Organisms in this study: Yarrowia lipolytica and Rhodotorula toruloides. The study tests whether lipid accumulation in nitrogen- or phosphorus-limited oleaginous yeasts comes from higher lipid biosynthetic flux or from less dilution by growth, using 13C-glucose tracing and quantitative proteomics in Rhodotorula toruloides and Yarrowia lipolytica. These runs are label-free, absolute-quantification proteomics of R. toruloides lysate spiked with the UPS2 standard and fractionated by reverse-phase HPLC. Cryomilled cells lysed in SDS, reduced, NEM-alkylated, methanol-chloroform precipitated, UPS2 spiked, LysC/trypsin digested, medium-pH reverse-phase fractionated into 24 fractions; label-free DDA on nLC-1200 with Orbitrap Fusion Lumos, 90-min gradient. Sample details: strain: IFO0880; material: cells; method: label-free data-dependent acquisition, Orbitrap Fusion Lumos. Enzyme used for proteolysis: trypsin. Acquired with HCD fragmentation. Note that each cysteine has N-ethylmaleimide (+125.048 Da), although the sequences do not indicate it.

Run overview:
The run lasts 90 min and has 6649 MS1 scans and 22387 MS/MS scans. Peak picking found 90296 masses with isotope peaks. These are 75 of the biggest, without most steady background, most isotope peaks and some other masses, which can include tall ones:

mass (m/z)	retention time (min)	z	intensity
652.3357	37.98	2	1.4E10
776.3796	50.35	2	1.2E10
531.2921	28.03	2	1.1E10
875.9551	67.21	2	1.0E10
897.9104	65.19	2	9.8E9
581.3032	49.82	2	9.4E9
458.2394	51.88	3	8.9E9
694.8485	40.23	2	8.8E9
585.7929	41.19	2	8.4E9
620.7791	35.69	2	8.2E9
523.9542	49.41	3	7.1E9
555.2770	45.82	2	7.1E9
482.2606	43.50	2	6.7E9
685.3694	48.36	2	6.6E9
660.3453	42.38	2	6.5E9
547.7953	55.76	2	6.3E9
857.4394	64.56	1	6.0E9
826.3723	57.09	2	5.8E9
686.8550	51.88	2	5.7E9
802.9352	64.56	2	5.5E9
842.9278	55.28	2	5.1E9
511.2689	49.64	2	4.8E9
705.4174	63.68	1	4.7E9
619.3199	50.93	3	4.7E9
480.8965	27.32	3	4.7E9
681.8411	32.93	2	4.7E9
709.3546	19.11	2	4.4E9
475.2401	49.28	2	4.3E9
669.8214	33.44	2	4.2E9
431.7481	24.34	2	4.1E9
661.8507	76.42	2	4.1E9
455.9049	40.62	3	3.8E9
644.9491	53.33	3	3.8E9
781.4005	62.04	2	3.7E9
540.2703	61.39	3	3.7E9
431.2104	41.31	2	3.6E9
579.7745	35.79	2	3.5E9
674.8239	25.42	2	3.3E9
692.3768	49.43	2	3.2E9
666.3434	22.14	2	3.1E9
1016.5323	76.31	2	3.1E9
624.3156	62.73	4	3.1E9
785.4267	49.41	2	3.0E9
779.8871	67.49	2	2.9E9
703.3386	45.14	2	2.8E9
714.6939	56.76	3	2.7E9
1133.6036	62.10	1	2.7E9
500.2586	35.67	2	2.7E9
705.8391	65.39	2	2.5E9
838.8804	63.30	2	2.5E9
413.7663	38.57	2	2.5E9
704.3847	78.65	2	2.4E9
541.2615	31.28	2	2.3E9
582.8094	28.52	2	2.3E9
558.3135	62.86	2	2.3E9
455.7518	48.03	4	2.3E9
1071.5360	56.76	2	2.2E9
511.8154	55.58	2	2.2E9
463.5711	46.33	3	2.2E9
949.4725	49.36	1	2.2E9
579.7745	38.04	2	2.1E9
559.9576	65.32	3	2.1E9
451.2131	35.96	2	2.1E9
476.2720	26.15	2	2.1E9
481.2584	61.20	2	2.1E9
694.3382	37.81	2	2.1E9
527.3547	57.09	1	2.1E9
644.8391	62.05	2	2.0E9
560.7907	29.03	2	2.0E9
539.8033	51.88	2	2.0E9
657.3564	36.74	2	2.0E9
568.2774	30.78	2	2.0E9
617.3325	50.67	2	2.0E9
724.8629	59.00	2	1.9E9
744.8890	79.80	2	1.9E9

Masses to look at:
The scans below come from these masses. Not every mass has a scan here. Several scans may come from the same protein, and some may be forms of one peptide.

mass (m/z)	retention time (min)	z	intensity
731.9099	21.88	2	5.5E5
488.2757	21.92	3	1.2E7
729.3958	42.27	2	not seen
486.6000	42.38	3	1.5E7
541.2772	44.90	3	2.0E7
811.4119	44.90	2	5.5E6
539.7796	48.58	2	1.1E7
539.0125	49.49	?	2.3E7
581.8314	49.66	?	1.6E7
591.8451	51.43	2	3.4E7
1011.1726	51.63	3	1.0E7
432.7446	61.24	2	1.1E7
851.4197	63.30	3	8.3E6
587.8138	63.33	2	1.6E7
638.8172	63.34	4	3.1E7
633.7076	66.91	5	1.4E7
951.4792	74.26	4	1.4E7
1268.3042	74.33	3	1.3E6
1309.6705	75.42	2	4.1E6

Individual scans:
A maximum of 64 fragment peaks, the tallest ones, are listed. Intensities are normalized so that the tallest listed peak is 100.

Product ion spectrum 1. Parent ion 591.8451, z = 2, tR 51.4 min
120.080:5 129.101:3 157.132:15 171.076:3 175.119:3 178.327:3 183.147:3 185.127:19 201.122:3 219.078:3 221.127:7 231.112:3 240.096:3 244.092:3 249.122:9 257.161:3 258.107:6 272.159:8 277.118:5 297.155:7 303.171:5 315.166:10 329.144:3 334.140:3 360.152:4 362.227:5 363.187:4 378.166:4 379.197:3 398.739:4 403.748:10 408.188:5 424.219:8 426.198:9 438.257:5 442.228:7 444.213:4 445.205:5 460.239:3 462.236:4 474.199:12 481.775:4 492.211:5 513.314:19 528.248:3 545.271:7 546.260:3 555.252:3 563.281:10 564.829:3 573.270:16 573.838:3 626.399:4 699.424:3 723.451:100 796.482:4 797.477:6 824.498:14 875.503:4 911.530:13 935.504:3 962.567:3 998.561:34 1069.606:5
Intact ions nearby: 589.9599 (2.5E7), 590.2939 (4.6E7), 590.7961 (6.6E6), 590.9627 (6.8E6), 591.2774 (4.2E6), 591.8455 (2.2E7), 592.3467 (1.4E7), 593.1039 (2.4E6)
Peptide: LASSTPLPLGAR - 99%
Peak labels: 157.132 is a2; 175.119 is y1; 185.127 is b2; 272.159 is b3; 362.227 is y7^2+; 403.748 is y8-H2O^2+; 442.228 is b5-H2O; 460.239 is b5; 513.314 is y5; 626.399 is y6; 723.451 is y7; 824.498 is y8; 911.530 is y9; 998.561 is y10; 1069.606 is y11

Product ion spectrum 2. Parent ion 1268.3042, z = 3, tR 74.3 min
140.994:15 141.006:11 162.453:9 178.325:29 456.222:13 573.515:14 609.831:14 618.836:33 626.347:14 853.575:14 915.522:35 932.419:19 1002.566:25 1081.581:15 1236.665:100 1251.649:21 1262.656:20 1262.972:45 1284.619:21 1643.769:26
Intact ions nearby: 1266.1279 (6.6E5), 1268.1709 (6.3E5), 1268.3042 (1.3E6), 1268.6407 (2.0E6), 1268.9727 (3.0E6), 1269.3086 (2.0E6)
Peptide: RPSDFSGNAPSEGLEVPGGAEASALAVPHSPSLGSIVSR - 60%
Peak labels: 456.222 is b4; 609.831 is y12-H2O^2+; 618.836 is y12^2+; 915.522 is y9; 932.419 is b9; 1236.665 is y12; 1643.769 is b16

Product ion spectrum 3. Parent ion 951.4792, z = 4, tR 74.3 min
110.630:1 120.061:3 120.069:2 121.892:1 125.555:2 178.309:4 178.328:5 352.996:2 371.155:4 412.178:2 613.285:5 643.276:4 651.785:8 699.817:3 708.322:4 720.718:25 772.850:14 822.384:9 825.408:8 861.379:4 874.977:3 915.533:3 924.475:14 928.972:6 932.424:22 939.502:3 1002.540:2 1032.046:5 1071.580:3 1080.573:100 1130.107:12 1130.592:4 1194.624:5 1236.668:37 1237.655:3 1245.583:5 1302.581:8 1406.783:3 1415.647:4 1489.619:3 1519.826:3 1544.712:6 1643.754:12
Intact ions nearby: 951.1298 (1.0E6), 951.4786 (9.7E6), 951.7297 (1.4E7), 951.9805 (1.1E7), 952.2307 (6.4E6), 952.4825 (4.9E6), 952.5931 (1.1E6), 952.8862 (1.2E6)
Peptide: RPSDFSGNAPSEGLEVPGGAEASALAVPHSPSLGSIVSR - 90%
Peak labels: 371.155 is internal PSEG; 412.178 is internal PGGAE; 613.285 is internal PSEGLE; 643.276 is b13-NH3^2+; 651.785 is b13^2+; 699.817 is b14-NH3^2+; 708.322 is b14^2+; 720.718 is y23^3+; 772.850 is b15^2+; 822.384 is b16^2+; 861.379 is b8; 874.977 is y18^2+; 915.533 is y9; 932.424 is b9; 939.502 is y19^2+; 1002.540 is y10; 1032.046 is y22^2+; 1071.580 is y23-H2O^2+; 1080.573 is y23^2+; 1130.107 is y24^2+; 1194.624 is y25^2+; 1236.668 is y12; 1302.581 is b13; 1406.783 is y14; 1415.647 is b14; 1544.712 is b15; 1643.754 is b16

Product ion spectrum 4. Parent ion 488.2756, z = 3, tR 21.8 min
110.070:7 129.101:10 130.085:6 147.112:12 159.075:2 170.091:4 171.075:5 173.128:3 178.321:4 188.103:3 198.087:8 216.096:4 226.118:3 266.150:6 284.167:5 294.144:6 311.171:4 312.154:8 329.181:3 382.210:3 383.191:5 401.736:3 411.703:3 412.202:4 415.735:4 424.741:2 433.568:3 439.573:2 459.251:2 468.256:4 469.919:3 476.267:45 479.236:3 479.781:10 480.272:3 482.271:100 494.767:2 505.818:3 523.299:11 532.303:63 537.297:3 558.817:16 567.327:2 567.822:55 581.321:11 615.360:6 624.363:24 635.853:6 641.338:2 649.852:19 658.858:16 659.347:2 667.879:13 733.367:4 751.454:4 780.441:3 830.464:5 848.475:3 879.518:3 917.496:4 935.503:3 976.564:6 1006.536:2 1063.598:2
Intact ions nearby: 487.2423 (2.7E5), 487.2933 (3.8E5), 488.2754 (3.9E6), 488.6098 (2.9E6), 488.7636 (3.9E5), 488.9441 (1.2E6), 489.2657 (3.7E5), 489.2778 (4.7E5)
Peptide: QSLASPQTRPLHK - 99%
Peak labels: 110.070 is imm(H); 129.101 is y1-H2O; 130.085 is y1-NH3; 147.112 is y1; 159.075 is internal AS; 188.103 is a2; 198.087 is b2-H2O; 216.096 is b2; 226.118 is internal PQ; 284.167 is y2; 311.171 is b3-H2O; 312.154 is b3-NH3; 329.181 is b3; 382.210 is b4-H2O; 383.191 is b4-NH3; 479.781 is y8-H2O^2+; 480.272 is y8-NH3^2+; 482.271 is prec-H2O^3+; 523.299 is y9-H2O^2+; 532.303 is y9^2+; 558.817 is y10-H2O^2+; 567.822 is y10^2+; 581.321 is b11-H2O^2+; 615.360 is y11-H2O^2+; 624.363 is y11^2+; 649.852 is b12-H2O^2+; 658.858 is b12^2+; 667.879 is y12^2+; 751.454 is y6; 879.518 is y7; 976.564 is y8; 1063.598 is y9

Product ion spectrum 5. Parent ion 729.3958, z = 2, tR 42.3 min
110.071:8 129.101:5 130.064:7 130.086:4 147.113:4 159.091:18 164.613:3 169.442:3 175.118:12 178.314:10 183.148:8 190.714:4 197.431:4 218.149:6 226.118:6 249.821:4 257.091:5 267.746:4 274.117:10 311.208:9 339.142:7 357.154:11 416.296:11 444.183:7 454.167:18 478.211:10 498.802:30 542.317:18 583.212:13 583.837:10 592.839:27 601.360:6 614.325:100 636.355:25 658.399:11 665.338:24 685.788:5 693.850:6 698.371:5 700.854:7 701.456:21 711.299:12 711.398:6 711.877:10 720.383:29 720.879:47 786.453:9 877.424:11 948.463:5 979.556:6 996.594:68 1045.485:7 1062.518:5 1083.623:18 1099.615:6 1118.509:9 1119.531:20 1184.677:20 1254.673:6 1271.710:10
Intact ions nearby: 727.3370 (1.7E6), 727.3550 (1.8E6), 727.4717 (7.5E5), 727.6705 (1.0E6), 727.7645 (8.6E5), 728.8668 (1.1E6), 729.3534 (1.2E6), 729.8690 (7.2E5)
Peptide: WSTSPLQNQLRK - 99%
Peak labels: 129.101 is y1-H2O; 130.086 is y1-NH3; 147.113 is y1; 159.091 is imm(W); 274.117 is b2; 357.154 is b3-H2O; 416.296 is y3; 444.183 is b4-H2O; 498.802 is y8^2+; 542.317 is y9^2+; 583.837 is y10-H2O^2+; 592.839 is y10^2+; 636.355 is y11^2+; 658.399 is y5; 720.383 is prec-H2O^2+; 720.879 is prec-NH3^2+; 786.453 is y6; 979.556 is y8-NH3; 996.594 is y8; 1083.623 is y9; 1184.677 is y10; 1254.673 is y11-NH3; 1271.710 is y11

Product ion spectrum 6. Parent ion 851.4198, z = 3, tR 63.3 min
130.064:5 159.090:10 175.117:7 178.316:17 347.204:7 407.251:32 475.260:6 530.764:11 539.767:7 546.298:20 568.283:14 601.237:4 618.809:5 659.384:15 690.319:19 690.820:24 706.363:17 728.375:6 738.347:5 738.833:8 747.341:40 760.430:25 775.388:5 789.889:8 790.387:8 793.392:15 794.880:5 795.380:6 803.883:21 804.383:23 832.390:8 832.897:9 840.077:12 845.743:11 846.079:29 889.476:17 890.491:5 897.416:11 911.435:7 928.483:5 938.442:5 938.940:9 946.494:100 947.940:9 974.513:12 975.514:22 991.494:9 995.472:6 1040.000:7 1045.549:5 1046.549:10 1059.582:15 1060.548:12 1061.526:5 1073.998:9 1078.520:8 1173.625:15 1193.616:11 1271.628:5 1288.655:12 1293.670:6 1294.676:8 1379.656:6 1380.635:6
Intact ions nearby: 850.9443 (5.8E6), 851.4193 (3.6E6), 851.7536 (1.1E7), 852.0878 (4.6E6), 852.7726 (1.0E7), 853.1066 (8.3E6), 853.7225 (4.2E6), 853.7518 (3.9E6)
Peptide: RLHPSDSPTSWDNLGETLAQTAR - 99%
Peak labels: 159.090 is imm(W); 175.117 is y1; 347.204 is y3; 407.251 is b3; 475.260 is y4; 530.764 is b10-H2O^2+; 539.767 is b10^2+; 546.298 is y5; 659.384 is y6; 690.319 is b12^2+; 690.820 is b12^2+ isotope; 706.363 is b6; 738.347 is b13-H2O^2+; 738.833 is b13-NH3^2+; 747.341 is b13^2+; 760.430 is y7; 775.388 is b7-H2O; 793.392 is b7; 794.880 is b14-H2O^2+; 795.380 is b14-NH3^2+; 803.883 is b14^2+; 804.383 is b14^2+ isotope; 832.390 is b15^2+; 832.897 is b15^2+ isotope; 845.743 is prec-NH3^3+; 846.079 is prec-NH3^3+ isotope; 889.476 is y8; 928.483 is y9-H2O; 938.442 is b17-H2O^2+; 938.940 is b17-NH3^2+; 946.494 is y9; 991.494 is b9; 995.472 is b18-NH3^2+; 1059.582 is y10; 1078.520 is b10; 1173.625 is y11; 1271.628 is y12-NH3; 1288.655 is y12

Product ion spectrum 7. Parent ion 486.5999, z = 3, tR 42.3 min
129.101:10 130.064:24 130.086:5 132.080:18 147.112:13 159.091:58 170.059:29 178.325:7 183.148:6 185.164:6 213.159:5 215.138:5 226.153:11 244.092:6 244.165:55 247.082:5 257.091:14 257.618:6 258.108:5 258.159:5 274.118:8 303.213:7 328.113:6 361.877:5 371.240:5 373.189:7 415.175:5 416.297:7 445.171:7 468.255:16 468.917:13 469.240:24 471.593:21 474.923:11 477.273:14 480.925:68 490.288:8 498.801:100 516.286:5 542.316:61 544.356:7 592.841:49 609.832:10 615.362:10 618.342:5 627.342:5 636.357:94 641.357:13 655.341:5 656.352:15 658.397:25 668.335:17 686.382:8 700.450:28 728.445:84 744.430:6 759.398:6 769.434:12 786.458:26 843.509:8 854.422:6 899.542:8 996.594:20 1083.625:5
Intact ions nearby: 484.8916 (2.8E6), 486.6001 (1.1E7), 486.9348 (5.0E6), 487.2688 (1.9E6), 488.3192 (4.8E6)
The same neutral mass as scan 5, at another charge and at about the same time. Recurring here: that scan's y5, y6, y8, y8^2+, y9, y9^2+, y10^2+ and y11^2+.
Peptide: WSTSPLQNQLRK - 99%
Peak labels: 129.101 is y1-H2O; 130.086 is y1-NH3; 147.112 is y1; 159.091 is imm(W); 274.118 is b2; 303.213 is y2; 361.877 is y9^3+; 416.297 is y3; 480.925 is prec-NH3^3+; 490.288 is y8-NH3^2+; 498.801 is y8^2+; 542.316 is y9^2+; 544.356 is y4; 592.841 is y10^2+; 636.357 is y11^2+; 658.397 is y5; 769.434 is y6-NH3; 786.458 is y6; 899.542 is y7; 996.594 is y8; 1083.625 is y9

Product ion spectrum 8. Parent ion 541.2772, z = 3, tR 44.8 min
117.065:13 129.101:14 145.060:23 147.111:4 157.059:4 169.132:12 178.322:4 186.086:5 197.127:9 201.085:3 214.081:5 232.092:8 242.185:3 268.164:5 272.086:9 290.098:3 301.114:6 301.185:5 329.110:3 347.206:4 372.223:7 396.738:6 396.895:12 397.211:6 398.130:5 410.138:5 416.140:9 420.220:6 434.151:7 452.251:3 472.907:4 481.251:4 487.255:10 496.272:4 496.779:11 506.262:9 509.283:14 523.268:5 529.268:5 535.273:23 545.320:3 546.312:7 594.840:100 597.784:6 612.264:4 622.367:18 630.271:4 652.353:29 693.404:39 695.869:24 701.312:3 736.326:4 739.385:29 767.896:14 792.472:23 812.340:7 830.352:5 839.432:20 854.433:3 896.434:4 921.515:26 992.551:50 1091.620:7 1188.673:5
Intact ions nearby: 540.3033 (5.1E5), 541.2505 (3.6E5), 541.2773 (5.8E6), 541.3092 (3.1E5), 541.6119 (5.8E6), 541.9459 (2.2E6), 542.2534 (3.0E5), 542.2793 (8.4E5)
Peptide: SGSSDPVAEVAIHAGPK - 99%
Peak labels: 117.065 is a2; 129.101 is y1-H2O; 145.060 is b2; 147.111 is y1; 169.132 is internal PV-CO; 197.127 is internal PV; 201.085 is internal AE; 214.081 is b3-H2O; 232.092 is b3; 268.164 is internal PVA; 272.086 is internal SSD-H2O; 290.098 is internal SSD; 301.114 is b4-H2O; 301.185 is y3; 347.206 is y7^2+; 372.223 is y4; 396.738 is y8^2+; 397.211 is internal PVAE; 416.140 is b5-H2O; 434.151 is b5; 452.251 is y9-H2O^2+; 496.779 is y10^2+; 509.283 is y5; 535.273 is prec-H2O^3+; 546.312 is y11^2+; 594.840 is y12^2+; 612.264 is b7-H2O; 622.367 is y6; 630.271 is b7; 652.353 is y13^2+; 693.404 is y7; 695.869 is y14^2+; 701.312 is b8; 739.385 is y15^2+; 767.896 is y16^2+; 792.472 is y8; 812.340 is b9-H2O; 830.352 is b9; 921.515 is y9; 992.551 is y10; 1091.620 is y11; 1188.673 is y12

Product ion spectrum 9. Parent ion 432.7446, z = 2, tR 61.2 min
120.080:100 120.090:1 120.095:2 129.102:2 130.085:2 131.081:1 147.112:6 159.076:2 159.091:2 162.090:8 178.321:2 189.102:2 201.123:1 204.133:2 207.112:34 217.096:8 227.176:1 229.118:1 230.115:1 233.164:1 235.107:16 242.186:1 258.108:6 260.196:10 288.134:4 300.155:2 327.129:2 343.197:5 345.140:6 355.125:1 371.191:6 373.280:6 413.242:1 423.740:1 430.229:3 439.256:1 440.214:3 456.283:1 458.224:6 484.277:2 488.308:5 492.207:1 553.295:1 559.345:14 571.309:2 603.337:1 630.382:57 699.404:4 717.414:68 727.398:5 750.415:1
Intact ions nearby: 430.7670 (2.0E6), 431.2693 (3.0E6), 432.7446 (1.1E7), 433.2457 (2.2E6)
Peptide: FSAADILK - 99%
Peak labels: 120.080 is imm(F); 129.102 is y1-H2O; 130.085 is y1-NH3; 131.081 is internal SA-CO; 147.112 is y1; 159.076 is internal SA; 201.123 is internal DI-CO; 207.112 is a2; 217.096 is b2-H2O; 227.176 is internal IL; 229.118 is internal DI; 230.115 is internal SAA; 235.107 is b2; 242.186 is y2-H2O; 258.108 is internal AAD; 260.196 is y2; 288.134 is b3-H2O; 300.155 is internal ADI; 345.140 is internal SAAD; 371.191 is internal AADI; 373.280 is y3; 423.740 is prec-H2O^2+; 488.308 is y4; 492.207 is b5; 559.345 is y5; 630.382 is y6; 699.404 is y7-H2O; 717.414 is y7

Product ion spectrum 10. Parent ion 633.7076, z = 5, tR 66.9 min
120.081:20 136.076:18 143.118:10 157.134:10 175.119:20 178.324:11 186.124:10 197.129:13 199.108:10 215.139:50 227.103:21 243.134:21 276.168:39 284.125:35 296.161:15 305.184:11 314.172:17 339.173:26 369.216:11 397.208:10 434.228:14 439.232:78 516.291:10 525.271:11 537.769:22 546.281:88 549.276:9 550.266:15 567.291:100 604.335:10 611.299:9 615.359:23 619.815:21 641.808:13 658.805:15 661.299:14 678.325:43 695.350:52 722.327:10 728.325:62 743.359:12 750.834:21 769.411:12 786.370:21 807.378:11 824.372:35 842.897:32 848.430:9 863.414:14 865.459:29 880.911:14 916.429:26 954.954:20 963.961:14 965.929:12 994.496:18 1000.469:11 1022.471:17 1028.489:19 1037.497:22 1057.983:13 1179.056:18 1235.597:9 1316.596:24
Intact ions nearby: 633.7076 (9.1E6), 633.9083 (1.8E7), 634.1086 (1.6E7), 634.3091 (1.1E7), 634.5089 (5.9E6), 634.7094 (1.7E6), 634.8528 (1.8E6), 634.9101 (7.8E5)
Peptide: unidentified

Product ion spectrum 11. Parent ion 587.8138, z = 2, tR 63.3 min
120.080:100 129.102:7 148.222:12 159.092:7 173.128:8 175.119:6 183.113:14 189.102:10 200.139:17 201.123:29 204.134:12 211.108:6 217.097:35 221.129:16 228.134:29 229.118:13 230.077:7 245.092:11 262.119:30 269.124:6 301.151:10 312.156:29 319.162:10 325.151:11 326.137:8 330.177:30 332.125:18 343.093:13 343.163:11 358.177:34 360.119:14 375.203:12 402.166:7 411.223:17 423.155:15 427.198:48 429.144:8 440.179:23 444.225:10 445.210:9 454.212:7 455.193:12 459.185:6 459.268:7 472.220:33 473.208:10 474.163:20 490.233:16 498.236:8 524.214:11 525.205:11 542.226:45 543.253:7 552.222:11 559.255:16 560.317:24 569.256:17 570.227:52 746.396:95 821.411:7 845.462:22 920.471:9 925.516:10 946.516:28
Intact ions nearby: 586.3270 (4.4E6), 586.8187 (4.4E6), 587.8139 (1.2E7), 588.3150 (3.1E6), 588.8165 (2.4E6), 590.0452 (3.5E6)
Peptide: DLTVWTVNAR - 98%
Peak labels: 159.092 is imm(W); 175.119 is y1; 201.123 is a2; 211.108 is b2-H2O; 229.118 is b2; 312.156 is b3-H2O; 411.223 is b4-H2O; 459.268 is y4; 560.317 is y5; 746.396 is y6; 845.462 is y7; 946.516 is y8

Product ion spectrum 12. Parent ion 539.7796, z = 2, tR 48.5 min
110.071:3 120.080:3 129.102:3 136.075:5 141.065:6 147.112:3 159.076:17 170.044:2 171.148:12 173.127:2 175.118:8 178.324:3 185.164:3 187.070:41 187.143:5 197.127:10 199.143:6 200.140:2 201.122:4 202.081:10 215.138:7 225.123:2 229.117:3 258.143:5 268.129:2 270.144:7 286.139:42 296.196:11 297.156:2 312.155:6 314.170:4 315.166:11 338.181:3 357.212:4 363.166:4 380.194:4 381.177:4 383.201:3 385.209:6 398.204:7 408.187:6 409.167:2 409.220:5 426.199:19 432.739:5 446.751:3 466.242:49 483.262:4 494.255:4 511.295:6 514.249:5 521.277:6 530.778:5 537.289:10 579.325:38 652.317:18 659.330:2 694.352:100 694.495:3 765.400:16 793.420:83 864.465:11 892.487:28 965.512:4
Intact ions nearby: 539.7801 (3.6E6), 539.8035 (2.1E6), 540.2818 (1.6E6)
Peptide: GEVVDLGAYR - 99%
Peak labels: 136.075 is imm(Y); 159.076 is a2; 171.148 is internal VV-CO; 175.118 is y1; 187.070 is b2; 199.143 is internal VV; 201.122 is internal EV-CO; 229.117 is internal EV; 258.143 is a3; 268.129 is b3-H2O; 286.139 is b3; 314.170 is internal VVD; 338.181 is y2; 357.212 is a4; 385.209 is b4; 409.220 is y3; 446.751 is y8^2+; 466.242 is y4; 530.778 is prec-H2O^2+; 579.325 is y5; 694.352 is y6; 793.420 is y7; 892.487 is y8

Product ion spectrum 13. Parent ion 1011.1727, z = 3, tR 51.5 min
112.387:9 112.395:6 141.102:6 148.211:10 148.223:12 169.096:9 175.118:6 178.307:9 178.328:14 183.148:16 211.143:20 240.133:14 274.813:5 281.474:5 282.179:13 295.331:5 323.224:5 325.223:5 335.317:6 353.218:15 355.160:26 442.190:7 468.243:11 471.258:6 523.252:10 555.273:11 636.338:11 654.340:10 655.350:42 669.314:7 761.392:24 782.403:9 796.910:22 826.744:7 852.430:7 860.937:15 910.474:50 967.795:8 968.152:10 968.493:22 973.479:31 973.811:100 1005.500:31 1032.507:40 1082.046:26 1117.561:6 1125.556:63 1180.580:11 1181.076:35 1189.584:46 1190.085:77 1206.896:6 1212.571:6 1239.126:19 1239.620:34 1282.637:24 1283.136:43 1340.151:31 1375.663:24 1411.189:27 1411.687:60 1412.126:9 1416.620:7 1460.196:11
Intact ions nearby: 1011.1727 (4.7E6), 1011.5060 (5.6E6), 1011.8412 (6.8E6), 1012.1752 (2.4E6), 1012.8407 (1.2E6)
Peptide: LPAADSVQSVEDVQAPDAASTSPAPRPAQR - 98%
Peak labels: 141.102 is internal PA-CO; 169.096 is internal PA; 175.118 is y1; 183.148 is a2; 211.143 is b2; 240.133 is internal PAA; 282.179 is b3; 325.223 is a4; 353.218 is b4; 355.160 is internal PAAD; 442.190 is internal PAADS; 468.243 is b5; 555.273 is b6; 636.338 is b7-H2O; 654.340 is b7; 655.350 is y13^2+; 761.392 is y15^2+; 782.403 is b8; 796.910 is y16^2+; 852.430 is y17-NH3^2+; 860.937 is y17^2+; 910.474 is y18^2+; 968.493 is b10; 973.479 is y29^3+; 973.811 is y29^3+ isotope; 1005.500 is prec-NH3^3+; 1032.507 is y20^2+; 1082.046 is y21^2+; 1125.556 is y22^2+; 1180.580 is y23-H2O^2+; 1181.076 is y23-NH3^2+; 1189.584 is y23^2+; 1190.085 is y23^2+ isotope; 1212.571 is b12; 1239.126 is y24^2+; 1239.620 is y24^2+ isotope; 1282.637 is y25^2+; 1283.136 is y25^2+ isotope; 1340.151 is y26^2+; 1375.663 is y27^2+; 1411.189 is y28^2+; 1411.687 is y28^2+ isotope

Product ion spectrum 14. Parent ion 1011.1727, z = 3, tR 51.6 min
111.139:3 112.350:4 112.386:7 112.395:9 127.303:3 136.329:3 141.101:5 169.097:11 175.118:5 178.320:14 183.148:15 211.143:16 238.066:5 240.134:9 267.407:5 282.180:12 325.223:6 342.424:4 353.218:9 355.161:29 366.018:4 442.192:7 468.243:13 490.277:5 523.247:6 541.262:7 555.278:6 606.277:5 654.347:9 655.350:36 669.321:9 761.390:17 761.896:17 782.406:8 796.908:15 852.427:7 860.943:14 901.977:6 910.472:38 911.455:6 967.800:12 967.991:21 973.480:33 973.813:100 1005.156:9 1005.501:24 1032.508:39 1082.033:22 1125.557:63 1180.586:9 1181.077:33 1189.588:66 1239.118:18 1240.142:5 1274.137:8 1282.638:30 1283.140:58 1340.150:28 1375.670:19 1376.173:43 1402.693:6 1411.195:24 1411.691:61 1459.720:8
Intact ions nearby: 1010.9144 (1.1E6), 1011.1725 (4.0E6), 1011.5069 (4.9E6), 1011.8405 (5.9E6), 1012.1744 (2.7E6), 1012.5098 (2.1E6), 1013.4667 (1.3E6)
Same precursor as scan 13 and at about the same time. Recurring here: scan 13's y22^2+, y23^2+, y24^2+, y25^2+, y26^2+, y27^2+, y28^2+ and y29^3+.
Peptide: LPAADSVQSVEDVQAPDAASTSPAPRPAQR - 99%
Peak labels: 141.101 is internal PA-CO; 169.097 is internal PA; 175.118 is y1; 183.148 is a2; 211.143 is b2; 240.134 is internal PAA; 282.180 is b3; 325.223 is a4; 353.218 is b4; 355.161 is internal PAAD; 442.192 is internal PAADS; 468.243 is b5; 490.277 is y9^2+; 541.262 is internal PAADSV; 555.278 is b6; 654.347 is b7; 655.350 is y13^2+; 761.390 is y15^2+; 761.896 is y15^2+ isotope; 782.406 is b8; 796.908 is y16^2+; 860.943 is y17^2+; 910.472 is y18^2+; 967.991 is y19^2+; 973.480 is y29^3+; 973.813 is y29^3+ isotope; 1005.156 is prec-H2O^3+; 1005.501 is prec-NH3^3+; 1032.508 is y20^2+; 1082.033 is y21^2+; 1125.557 is y22^2+; 1180.586 is y23-H2O^2+; 1181.077 is y23-NH3^2+; 1189.588 is y23^2+; 1239.118 is y24^2+; 1274.137 is y25-NH3^2+; 1282.638 is y25^2+; 1283.140 is y25^2+ isotope; 1340.150 is y26^2+; 1375.670 is y27^2+; 1376.173 is y27^2+ isotope; 1402.693 is y28-NH3^2+; 1411.195 is y28^2+; 1411.691 is y28^2+ isotope; 1459.720 is y29^2+

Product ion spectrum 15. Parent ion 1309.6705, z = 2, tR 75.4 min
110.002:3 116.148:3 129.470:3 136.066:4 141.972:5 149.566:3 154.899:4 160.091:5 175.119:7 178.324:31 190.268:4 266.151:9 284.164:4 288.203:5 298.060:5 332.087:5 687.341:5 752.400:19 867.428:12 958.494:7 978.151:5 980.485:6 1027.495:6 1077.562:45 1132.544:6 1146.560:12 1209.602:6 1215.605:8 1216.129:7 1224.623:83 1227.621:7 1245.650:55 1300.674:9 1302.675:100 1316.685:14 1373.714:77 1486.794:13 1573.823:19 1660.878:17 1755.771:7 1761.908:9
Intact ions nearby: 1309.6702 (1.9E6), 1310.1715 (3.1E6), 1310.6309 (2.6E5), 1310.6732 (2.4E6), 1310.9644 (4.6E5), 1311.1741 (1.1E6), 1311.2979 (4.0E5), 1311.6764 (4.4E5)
Peptide: VAPSVSTSQTSSLAGPAPIDTESFLR - 99%
Peak labels: 175.119 is y1; 266.151 is internal PAP; 284.164 is internal PSV; 288.203 is y2; 752.400 is y6; 867.428 is y7; 958.494 is b10; 980.485 is y19-NH3^2+; 1027.495 is b11-H2O; 1077.562 is y9; 1132.544 is b12; 1215.605 is y24-H2O^2+; 1216.129 is y24-NH3^2+; 1224.623 is y24^2+; 1227.621 is b13-H2O; 1245.650 is b13; 1300.674 is prec-H2O^2+; 1302.675 is y12; 1316.685 is b14; 1373.714 is b15; 1486.794 is y14; 1573.823 is y15; 1660.878 is y16; 1761.908 is y17

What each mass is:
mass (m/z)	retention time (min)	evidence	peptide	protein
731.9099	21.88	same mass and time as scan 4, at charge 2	QSLASPQTRPLHK	Uncharacterized protein (A0A0K3CE51)
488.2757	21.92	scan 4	QSLASPQTRPLHK	Uncharacterized protein (A0A0K3CE51)
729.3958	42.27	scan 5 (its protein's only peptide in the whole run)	WSTSPLQNQLRK	BY PROTMAP: gi|472588551|gb|EMS26023.1| Zn(2)-C6 transcription factor [Rhodosporidium toruloides NP11] gi|647396340|emb|CDR38431.1| RHTO0S03e09450g1_1 [Rhodosporidium toruloides] (A0A0K3CBV3) (rests on one peptide)
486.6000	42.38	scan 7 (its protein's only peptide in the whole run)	WSTSPLQNQLRK	BY PROTMAP: gi|472588551|gb|EMS26023.1| Zn(2)-C6 transcription factor [Rhodosporidium toruloides NP11] gi|647396340|emb|CDR38431.1| RHTO0S03e09450g1_1 [Rhodosporidium toruloides] (A0A0K3CBV3) (rests on one peptide)
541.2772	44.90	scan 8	SGSSDPVAEVAIHAGPK	Coronin (A0A0K3CBL6)
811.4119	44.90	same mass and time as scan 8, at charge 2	SGSSDPVAEVAIHAGPK	Coronin (A0A0K3CBL6)
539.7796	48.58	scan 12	GEVVDLGAYR	BY PROTMAP: gi|647396450|emb|CDR38666.1| RHTO0S03e11914g1_1 [Rhodosporidium toruloides] (A0A0K3CP02)
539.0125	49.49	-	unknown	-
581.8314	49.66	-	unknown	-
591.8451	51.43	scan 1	LASSTPLPLGAR	Uncharacterized protein (A0A0K3CE51)
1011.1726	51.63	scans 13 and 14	LPAADSVQSVEDVQAPDAASTSPAPRPAQR	Coronin (A0A0K3CBL6)
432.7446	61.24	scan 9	FSAADILK	BY PROTMAP: gi|647396450|emb|CDR38666.1| RHTO0S03e11914g1_1 [Rhodosporidium toruloides] (A0A0K3CP02)
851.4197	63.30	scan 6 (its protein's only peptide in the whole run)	RLHPSDSPTSWDNLGETLAQTAR	Phospholipid/glycerol acyltransferase domain-containing protein (A0A2T0A4C3) (rests on one peptide)
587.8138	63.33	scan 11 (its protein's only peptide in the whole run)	DLTVWTVNAR	BY PROTMAP: gi|472584436|gb|EMS22030.1| glycerophosphoryl diester phosphodiesterase [Rhodosporidium toruloides NP11] gi|647395225|emb|CDR36482.1| RHTO0S02e02784g1_1 [Rhodosporidium toruloides] (A0A0K3CVV1) (rests on one peptide)
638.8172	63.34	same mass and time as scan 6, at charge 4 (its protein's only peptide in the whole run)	RLHPSDSPTSWDNLGETLAQTAR	Phospholipid/glycerol acyltransferase domain-containing protein (A0A2T0A4C3) (rests on one peptide)
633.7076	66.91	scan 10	unknown	-
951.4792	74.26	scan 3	RPSDFSGNAPSEGLEVPGGAEASALAVPHSPSLGSIVSR	Uncharacterized protein (A0A0K3CE51)
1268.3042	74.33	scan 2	RPSDFSGNAPSEGLEVPGGAEASALAVPHSPSLGSIVSR (uncertain)	Uncharacterized protein (A0A0K3CE51), if the peptide is right
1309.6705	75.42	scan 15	VAPSVSTSQTSSLAGPAPIDTESFLR	Uncharacterized protein (A0A0K3CE51)

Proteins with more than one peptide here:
- Scans 1, 3, 4 and 15: 4 peptides of Uncharacterized protein (FGENESH: predicted gene_2.486, A0A0K3CE51). These scans cover residues 496-507, 1040-1065, 1102-1114 and 1500-1538 of its 1763 residues. Scan 2 may belong here too.
- Scans 8, 13 and 14: 2 peptides of Coronin (FGENESH: predicted gene_3.247, A0A0K3CBL6). These scans cover residues 460-476 and 1493-1522 of its 1709 residues.
- Scans 9 and 12: 2 peptides of BY PROTMAP: gi|647396450|emb|CDR38666.1| RHTO0S03e11914g1_1 [Rhodosporidium toruloides] (FGENESH: predicted gene_17.53, A0A0K3CP02). These scans cover residues 732-741 and 1629-1636 of its 1951 residues.